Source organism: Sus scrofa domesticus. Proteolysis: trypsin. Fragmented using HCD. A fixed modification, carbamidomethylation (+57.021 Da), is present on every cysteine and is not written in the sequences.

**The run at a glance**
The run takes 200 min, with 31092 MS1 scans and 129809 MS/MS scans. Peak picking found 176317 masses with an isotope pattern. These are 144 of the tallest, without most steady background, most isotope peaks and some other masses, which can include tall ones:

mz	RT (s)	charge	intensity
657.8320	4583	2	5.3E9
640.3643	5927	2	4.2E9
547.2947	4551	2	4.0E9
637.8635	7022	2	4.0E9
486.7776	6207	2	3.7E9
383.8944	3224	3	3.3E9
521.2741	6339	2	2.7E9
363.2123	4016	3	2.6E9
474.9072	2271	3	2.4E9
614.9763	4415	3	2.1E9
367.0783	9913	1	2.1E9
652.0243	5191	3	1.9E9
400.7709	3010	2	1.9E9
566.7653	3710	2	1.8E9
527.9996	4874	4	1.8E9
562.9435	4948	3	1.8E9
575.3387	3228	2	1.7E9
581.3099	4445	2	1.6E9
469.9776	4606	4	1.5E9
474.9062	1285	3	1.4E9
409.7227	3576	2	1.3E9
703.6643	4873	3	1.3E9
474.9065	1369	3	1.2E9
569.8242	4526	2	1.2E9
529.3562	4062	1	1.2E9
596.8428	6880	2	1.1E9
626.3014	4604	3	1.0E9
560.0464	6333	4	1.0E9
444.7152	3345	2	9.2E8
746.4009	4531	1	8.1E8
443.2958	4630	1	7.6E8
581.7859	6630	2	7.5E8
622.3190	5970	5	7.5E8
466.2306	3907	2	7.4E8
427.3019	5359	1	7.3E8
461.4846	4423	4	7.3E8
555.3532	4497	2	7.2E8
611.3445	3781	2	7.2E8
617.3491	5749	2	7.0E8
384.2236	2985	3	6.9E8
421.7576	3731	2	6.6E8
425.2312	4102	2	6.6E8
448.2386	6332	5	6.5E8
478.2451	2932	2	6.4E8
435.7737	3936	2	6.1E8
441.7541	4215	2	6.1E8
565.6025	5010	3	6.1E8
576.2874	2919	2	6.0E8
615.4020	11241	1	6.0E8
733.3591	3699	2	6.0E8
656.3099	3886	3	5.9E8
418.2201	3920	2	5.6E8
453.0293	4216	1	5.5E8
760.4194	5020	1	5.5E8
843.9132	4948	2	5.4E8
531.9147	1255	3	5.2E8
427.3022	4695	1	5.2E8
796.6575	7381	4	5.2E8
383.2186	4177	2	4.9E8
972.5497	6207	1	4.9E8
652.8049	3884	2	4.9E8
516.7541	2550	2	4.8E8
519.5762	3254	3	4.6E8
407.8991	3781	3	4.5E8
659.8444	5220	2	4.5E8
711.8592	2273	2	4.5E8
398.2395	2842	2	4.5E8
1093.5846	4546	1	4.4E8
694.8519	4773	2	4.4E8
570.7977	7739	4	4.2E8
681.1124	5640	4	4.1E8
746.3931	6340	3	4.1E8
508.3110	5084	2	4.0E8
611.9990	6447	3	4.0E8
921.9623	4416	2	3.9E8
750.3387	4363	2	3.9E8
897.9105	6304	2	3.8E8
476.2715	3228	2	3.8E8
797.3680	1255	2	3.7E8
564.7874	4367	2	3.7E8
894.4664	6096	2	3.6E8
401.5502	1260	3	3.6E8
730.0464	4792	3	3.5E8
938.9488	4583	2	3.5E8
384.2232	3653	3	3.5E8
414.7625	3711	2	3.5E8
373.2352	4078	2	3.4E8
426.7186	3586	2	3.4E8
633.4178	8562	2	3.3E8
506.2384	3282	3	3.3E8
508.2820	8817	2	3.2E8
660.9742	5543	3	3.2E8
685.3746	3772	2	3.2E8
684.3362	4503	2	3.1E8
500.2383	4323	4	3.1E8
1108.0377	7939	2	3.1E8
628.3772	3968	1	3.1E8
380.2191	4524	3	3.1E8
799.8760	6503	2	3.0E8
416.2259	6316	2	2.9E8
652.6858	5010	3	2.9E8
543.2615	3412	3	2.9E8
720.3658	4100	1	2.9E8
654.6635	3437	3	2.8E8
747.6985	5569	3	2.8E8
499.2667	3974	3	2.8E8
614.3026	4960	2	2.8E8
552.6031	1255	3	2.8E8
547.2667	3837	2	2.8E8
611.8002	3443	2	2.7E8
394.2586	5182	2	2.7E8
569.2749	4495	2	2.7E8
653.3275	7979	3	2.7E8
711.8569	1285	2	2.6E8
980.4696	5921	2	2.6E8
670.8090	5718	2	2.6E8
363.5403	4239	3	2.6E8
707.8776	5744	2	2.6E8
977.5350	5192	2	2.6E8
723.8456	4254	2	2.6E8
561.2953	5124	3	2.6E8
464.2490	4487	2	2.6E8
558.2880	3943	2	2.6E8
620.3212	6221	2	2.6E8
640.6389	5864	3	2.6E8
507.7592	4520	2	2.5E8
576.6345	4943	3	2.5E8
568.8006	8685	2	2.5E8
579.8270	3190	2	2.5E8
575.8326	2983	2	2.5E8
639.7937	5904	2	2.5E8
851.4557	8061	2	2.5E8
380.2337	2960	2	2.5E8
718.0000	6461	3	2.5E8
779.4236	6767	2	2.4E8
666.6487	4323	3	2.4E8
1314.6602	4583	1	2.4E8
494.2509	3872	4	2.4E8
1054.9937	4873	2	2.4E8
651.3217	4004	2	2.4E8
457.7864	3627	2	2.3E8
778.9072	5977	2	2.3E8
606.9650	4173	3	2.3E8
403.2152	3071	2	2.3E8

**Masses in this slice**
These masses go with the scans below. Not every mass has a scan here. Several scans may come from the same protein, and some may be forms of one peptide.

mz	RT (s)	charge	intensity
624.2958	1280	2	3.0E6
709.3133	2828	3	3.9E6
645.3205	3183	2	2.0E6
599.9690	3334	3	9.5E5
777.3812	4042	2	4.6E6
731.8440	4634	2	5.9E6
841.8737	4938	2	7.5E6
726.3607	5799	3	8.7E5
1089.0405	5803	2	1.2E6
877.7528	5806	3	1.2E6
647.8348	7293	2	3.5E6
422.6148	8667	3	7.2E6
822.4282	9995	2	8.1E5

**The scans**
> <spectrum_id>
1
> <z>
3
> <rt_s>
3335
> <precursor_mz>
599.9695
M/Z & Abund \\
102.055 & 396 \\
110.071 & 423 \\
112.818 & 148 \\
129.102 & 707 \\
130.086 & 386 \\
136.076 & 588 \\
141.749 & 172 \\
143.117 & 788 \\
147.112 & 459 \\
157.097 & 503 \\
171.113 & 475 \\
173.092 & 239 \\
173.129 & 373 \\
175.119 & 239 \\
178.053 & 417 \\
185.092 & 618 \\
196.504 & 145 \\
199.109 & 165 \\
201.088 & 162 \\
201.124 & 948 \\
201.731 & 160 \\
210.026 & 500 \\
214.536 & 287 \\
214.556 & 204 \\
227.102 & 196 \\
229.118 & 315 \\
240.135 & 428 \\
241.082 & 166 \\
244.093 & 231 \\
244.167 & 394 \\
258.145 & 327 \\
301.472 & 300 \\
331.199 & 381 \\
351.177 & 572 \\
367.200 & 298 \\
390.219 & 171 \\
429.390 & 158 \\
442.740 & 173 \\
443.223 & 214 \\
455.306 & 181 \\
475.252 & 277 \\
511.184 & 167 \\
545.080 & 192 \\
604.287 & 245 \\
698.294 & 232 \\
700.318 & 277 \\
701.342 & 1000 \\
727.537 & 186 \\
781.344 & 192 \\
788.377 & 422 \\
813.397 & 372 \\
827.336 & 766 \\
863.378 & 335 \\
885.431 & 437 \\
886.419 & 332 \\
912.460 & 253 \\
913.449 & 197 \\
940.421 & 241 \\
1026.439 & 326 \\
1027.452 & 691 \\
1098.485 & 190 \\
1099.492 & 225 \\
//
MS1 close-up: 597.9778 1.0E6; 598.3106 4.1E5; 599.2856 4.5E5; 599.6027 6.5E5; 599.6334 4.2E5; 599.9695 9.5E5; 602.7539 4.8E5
ID: SPEKIEEVPSPEGSPSK picked at isotope +1
Match confidence: 0.99
From: Adducin 3 (ADD3, A0A8D1HCF3)
Explained peaks: imm E 102.055; y1-H2O 129.102; y1-NH3 130.086; y1 147.112; a2 157.097; b2 185.092; y3 331.199; y7++ 351.177; y9++ 443.223; y5 475.252; y6 604.287; y7 701.342; y8 788.377; b7 813.397; y9 885.431; b8 912.460

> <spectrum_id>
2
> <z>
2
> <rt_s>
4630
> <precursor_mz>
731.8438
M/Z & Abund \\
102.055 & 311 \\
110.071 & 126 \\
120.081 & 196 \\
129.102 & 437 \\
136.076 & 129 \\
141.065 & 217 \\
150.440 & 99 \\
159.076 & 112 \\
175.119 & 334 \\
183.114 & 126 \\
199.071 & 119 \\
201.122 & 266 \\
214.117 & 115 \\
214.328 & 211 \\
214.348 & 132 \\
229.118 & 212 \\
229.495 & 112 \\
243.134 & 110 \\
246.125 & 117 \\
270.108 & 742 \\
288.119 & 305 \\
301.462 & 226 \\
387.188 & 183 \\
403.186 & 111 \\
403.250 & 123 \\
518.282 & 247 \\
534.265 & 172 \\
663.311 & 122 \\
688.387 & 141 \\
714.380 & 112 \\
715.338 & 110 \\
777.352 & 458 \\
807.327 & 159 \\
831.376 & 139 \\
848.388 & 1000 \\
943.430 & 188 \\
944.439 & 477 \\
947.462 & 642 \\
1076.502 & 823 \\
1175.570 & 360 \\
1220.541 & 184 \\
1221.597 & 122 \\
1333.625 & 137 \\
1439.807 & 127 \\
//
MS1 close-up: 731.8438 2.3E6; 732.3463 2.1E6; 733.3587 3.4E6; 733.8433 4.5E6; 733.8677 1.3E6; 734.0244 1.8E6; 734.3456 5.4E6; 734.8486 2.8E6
ID: ASEVEVANEMVER
Match confidence: 0.99
From: LRR binding FLII interacting protein 1 (LRRFIP1, A0A5G2QS97)
Explained peaks: imm E 102.055; b2-H2O 141.065; b2 159.076; y1 175.119; internal EV-CO 201.122; internal EV 229.118; b3-H2O 270.108; b3 288.119; b4 387.188; y4 534.265; y5 663.311; y6 777.352; y7 848.388; y8 947.462; y9 1076.502; y10 1175.570

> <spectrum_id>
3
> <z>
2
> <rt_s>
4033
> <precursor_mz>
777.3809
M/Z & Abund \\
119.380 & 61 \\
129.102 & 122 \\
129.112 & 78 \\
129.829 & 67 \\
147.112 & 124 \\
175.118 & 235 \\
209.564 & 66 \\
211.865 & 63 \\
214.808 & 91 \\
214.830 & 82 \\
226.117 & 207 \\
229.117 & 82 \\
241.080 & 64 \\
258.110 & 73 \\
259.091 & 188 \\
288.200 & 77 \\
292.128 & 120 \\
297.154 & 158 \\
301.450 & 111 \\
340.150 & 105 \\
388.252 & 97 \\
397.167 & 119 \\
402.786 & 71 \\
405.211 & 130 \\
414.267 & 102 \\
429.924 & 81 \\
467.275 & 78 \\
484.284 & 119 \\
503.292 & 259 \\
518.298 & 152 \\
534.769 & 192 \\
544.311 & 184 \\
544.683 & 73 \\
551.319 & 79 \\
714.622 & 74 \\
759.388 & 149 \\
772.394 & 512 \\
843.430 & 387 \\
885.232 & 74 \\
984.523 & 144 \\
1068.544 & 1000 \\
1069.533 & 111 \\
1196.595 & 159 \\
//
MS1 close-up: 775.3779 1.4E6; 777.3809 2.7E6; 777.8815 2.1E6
ID: EEVGAPQAPGDGTLGR
Match confidence: 0.90
From: LRR binding FLII interacting protein 1 (LRRFIP1, A0A5G2QS97)
Explained peaks: imm R 129.112; y1 175.118; internal PQ 226.117; internal EV 229.117; b2-H2O 241.080; b2 259.091; internal APQ 297.154; b3-H2O 340.150; b4-H2O 397.167; y5 503.292; y11++ 534.769; y8 772.394; y9 843.430; y11 1068.544; y13 1196.595

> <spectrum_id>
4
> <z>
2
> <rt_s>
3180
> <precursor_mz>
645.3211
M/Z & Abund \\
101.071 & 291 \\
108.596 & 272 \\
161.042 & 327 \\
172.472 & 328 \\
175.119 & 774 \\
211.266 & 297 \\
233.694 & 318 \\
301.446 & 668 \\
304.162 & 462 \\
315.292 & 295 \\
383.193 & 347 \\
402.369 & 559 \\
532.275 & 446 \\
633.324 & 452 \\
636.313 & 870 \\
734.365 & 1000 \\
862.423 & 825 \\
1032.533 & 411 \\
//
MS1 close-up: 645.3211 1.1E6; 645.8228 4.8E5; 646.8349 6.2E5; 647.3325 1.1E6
ID: QEGLQTTVEER
Match confidence: 0.99
From: LRR binding FLII interacting protein 1 (LRRFIP1, A0A5G2QS97)
Explained peaks: a1 101.071; y1 175.119; y2 304.162; y4 532.275; y5 633.324; precursor-H2O++ 636.313; y6 734.365; y7 862.423; y9 1032.533

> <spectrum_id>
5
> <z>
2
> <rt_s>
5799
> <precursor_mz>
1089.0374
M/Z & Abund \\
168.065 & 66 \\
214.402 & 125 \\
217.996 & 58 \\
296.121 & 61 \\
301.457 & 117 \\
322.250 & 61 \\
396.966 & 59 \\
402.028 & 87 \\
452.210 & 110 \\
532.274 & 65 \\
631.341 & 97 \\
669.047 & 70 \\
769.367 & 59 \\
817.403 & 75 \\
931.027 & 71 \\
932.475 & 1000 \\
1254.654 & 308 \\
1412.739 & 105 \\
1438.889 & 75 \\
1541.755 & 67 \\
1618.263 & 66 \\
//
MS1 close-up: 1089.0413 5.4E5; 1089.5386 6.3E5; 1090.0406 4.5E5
ID: SPEPPQESAPVQIADVEVER
Match confidence: 0.90
From: LRR binding FLII interacting protein 1 (LRRFIP1, A0A5G2QS97)
Explained peaks: b3-H2O 296.121; internal EPPQ 452.210; y4 532.274; y5 631.341; y7 817.403; y17++ 932.475; y11 1254.654; y13 1412.739

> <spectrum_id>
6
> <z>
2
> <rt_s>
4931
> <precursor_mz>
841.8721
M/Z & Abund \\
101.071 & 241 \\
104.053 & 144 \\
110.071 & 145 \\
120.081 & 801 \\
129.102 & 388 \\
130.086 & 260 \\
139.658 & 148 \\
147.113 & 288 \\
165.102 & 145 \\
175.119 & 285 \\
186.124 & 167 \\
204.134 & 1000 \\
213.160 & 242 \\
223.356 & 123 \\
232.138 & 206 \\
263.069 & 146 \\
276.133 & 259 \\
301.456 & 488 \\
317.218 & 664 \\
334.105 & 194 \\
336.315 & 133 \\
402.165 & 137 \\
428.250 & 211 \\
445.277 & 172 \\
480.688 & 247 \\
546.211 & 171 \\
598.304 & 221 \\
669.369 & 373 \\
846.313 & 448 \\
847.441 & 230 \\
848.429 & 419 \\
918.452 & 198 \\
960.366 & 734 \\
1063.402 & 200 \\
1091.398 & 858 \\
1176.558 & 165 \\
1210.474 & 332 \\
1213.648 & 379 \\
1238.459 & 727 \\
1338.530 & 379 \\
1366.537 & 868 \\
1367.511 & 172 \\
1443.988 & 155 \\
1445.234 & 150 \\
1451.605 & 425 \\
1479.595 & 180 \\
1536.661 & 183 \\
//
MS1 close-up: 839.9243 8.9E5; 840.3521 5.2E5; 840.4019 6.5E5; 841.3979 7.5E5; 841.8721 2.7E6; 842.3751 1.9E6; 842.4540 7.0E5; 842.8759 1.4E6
ID: [Gln->pyro-Glu]-QSSSSRDDNMFQIGK
Match confidence: 0.99
From: Activated RNA polymerase II transcriptional coactivator p15 (SUB1, A0A4X1TD94)
Explained peaks: imm Q 101.071; imm M 104.053; imm F 120.081; y1-H2O 129.102; y1-NH3 130.086; y1 147.113; y2-H2O 186.124; y2 204.134; internal FQ 276.133; y3 317.218; y4-NH3 428.250; y4 445.277; b9++ 480.688; b10++ 546.211; b8 846.313; b9 960.366; b10 1091.398; a11 1210.474; b11 1238.459; a12 1338.530; b12 1366.537; b13 1479.595; b14 1536.661

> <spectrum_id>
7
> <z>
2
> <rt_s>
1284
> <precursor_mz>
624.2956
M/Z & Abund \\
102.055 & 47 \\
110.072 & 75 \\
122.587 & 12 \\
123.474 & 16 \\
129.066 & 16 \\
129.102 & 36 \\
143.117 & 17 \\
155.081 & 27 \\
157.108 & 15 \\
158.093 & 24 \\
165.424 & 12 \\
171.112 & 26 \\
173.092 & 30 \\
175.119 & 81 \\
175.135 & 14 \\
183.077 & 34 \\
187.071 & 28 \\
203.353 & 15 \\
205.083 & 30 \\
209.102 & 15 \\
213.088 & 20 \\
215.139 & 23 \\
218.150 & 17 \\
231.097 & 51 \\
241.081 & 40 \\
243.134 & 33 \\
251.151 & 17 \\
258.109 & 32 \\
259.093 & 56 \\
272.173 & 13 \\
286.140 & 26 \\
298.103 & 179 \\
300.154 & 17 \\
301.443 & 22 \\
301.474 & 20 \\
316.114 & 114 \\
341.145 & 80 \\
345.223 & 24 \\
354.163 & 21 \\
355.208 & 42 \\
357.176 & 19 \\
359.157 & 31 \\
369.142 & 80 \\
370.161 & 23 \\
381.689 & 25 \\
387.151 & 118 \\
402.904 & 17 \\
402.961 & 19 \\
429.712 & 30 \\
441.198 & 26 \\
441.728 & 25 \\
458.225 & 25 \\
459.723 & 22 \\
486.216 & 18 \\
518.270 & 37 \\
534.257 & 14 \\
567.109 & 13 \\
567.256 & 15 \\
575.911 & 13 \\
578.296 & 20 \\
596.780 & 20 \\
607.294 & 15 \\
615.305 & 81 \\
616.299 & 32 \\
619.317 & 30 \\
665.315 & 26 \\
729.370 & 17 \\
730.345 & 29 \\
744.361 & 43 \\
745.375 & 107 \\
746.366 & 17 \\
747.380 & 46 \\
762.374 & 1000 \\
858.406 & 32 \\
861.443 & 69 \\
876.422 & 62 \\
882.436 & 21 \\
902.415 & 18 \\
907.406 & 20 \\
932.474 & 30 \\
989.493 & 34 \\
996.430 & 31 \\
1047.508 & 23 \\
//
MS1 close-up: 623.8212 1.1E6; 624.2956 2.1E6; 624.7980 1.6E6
ID: EADAVPSSGTSAR
Match confidence: 0.99
From: LRR binding FLII interacting protein 1 (LRRFIP1, A0A5G2QS97)
Explained peaks: a1 102.055; internal AV-CO 143.117; y1-H2O 157.108; y1-NH3 158.093; internal AV 171.112; a2 173.092; y1 175.119; b2-H2O 183.077; internal AD 187.071; internal ADA 258.109; internal DAV 286.140; b3-H2O 298.103; b3 316.114; internal ADAV 357.176; a4 359.157; b4-H2O 369.142; y8++ 381.689; b4 387.151; y10-NH3++ 458.225; b5 486.216; y6 578.296; y7 665.315; y8-H2O 744.361; y8 762.374; y9 861.443; y10 932.474; y11 1047.508

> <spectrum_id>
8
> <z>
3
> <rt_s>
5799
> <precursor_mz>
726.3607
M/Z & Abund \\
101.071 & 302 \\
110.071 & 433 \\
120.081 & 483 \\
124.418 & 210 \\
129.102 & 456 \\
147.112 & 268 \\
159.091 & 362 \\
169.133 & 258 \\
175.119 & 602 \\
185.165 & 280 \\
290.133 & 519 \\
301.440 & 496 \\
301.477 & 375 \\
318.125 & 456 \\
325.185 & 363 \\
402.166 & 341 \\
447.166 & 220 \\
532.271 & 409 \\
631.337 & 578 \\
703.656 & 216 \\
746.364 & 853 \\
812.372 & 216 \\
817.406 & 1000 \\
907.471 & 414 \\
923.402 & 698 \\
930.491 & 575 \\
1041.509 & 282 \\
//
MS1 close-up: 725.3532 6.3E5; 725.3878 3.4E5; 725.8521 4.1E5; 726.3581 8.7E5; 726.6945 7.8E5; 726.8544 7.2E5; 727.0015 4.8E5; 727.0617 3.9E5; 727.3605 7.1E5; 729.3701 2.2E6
Same neutral mass as scan 5, at another charge and at about the same time. The peaks in common include scan 5's y4, y5 and y7.
ID: SPEPPQESAPVQIADVEVER
Match confidence: 0.90
From: LRR binding FLII interacting protein 1 (LRRFIP1, A0A5G2QS97)
Explained peaks: imm Q 101.071; y1 175.119; internal PVQ 325.185; y4 532.271; y5 631.337; y6 746.364; y7 817.406; b9 923.402; y8 930.491; y9-NH3 1041.509

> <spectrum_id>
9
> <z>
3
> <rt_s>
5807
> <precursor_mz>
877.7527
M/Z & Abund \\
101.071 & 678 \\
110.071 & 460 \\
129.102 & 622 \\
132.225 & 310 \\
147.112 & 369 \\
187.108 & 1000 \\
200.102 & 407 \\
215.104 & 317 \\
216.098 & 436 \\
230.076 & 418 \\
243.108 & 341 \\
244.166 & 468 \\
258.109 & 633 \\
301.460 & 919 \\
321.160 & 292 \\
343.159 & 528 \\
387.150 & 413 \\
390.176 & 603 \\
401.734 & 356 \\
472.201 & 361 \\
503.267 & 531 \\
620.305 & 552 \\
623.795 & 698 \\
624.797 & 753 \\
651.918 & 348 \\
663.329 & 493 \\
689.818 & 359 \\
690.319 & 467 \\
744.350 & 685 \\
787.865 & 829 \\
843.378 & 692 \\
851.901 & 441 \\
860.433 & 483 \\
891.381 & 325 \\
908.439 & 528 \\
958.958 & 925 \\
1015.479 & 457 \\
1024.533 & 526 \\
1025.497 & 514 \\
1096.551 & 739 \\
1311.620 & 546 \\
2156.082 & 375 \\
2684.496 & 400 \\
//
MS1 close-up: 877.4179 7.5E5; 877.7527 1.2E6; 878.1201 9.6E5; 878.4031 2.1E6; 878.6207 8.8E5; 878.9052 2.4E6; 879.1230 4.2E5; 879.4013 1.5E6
ID: DVQEELTLQSPDLSDGREDEQVK picked at isotope +1
Match confidence: 0.90
From: LRR binding FLII interacting protein 1 (LRRFIP1, A0A5G2QS97)
Explained peaks: imm Q 101.071; y1-H2O 129.102; y1 147.112; a2 187.108; b2 215.104; b3 343.159; internal QEE 387.150; b4 472.201; y13++ 744.350; y14++ 787.865; y15-NH3++ 843.378; y15++ 851.901; y16++ 908.439; y17++ 958.958

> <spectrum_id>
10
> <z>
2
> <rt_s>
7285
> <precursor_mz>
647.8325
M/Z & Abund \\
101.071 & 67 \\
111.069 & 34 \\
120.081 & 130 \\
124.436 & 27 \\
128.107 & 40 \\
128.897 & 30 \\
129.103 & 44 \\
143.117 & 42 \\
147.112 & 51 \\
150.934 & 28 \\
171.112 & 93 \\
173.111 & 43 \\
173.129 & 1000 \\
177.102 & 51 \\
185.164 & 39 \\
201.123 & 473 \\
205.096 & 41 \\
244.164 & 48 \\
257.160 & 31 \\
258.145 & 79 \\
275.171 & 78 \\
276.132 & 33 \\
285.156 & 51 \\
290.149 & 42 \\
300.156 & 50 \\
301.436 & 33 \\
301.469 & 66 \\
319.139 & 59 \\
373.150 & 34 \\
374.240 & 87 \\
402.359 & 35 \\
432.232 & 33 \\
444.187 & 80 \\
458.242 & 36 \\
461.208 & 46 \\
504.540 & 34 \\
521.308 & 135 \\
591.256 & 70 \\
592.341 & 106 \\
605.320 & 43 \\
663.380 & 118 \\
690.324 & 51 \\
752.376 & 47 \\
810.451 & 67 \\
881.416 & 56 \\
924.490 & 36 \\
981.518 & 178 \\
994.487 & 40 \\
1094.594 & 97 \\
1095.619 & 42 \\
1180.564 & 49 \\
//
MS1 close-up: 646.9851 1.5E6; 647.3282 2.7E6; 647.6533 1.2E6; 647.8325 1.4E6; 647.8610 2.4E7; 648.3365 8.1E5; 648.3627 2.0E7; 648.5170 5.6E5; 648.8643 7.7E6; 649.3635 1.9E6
ID: IGELEFEGLMR picked at isotope +1
Match confidence: 0.85
From: Adducin 3 (ADD3, A0A8D1HCF3)
Explained peaks: imm F 120.081; a2 143.117; b2 171.112; b3 300.156; y6 752.376; y7 881.416; y10 1180.564

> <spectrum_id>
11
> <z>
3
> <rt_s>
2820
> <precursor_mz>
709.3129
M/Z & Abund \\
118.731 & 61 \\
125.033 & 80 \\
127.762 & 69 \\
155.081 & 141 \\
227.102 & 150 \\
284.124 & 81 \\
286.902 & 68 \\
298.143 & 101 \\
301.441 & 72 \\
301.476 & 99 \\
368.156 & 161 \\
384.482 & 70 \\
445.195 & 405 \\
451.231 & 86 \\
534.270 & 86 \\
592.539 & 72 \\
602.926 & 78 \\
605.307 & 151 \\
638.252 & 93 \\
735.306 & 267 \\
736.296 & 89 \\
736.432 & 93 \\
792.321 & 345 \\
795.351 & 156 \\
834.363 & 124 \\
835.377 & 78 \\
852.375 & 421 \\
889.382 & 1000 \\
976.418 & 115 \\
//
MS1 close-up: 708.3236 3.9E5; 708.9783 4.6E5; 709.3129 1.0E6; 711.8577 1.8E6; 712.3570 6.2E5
ID: EALHTAGDGPEASPGPSECSR picked at isotope +1
Match confidence: 0.90
From: LRR binding FLII interacting protein 1 (LRRFIP1, A0A5G2QS97)
Explained peaks: internal GP 155.081; internal PE 227.102; internal GPE 284.124; y6++ 368.156; y8++ 445.195; b4 451.231; b5-H2O 534.270; b6-H2O 605.307; y5 638.252; y6 735.306; y7 792.321; b8 795.351; b9-H2O 834.363; b9 852.375; y8 889.382; y9 976.418

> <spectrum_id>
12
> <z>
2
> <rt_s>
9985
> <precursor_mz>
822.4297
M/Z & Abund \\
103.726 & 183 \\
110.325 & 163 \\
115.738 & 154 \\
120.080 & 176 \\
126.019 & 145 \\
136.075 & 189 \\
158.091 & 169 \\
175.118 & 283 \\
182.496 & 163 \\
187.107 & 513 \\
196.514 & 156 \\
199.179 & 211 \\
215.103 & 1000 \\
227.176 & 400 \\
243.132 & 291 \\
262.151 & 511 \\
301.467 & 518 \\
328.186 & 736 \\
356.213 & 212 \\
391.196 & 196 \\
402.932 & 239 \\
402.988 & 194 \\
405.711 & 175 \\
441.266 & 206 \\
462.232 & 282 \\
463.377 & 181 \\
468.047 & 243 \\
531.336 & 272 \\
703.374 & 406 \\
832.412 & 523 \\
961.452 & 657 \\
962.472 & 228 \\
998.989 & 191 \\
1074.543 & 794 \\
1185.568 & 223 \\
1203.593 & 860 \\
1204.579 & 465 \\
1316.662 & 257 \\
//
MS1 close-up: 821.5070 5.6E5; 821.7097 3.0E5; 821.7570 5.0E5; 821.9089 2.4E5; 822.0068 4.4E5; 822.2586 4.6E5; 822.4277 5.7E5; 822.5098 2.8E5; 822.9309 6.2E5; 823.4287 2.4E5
ID: DVLLELEEQLAESR
Match confidence: 0.99
From: LRR binding FLII interacting protein 1 (LRRFIP1, A0A5G2QS97)
Explained peaks: y1-NH3 158.091; y1 175.118; a2 187.107; internal LL-CO 199.179; b2 215.103; internal LL 227.176; internal LE 243.132; y2 262.151; b3 328.186; y3 391.196; b4 441.266; y4 462.232; y6 703.374; y7 832.412; y8 961.452; y9 1074.543; y10-H2O 1185.568; y10 1203.593; y11 1316.662

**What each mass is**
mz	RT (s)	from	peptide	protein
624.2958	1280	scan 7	EADAVPSSGTSAR	LRRFIP1
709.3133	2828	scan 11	EALHTAGDGPEASPGPSECSR picked at isotope +1	LRRFIP1
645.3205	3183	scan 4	QEGLQTTVEER	LRRFIP1
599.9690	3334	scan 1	SPEKIEEVPSPEGSPSK picked at isotope +1	ADD3
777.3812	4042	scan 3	EEVGAPQAPGDGTLGR	LRRFIP1
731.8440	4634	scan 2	ASEVEVANEMVER	LRRFIP1
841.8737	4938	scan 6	[Gln->pyro-Glu]-QSSSSRDDNMFQIGK	SUB1
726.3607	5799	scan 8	SPEPPQESAPVQIADVEVER	LRRFIP1
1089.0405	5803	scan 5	SPEPPQESAPVQIADVEVER	LRRFIP1
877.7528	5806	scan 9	DVQEELTLQSPDLSDGREDEQVK picked at isotope +1	LRRFIP1
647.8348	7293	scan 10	IGELEFEGLMR picked at isotope +1	ADD3
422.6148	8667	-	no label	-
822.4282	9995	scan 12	DVLLELEEQLAESR	LRRFIP1

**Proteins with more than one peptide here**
- Scans 1 and 10: 2 peptides of Adducin 3 (ADD3, A0A8D1HCF3). These scans cover residues 366-376 and 664-680 of its 706 residues.
- Scans 2, 3, 4, 5, 7, 8, 9, 11 and 12: 8 peptides of LRR binding FLII interacting protein 1 (LRRFIP1, A0A5G2QS97). These scans cover residues 346-359, 494-522, 603-623, 655-685, 870-892 and 960-972 of its 1082 residues.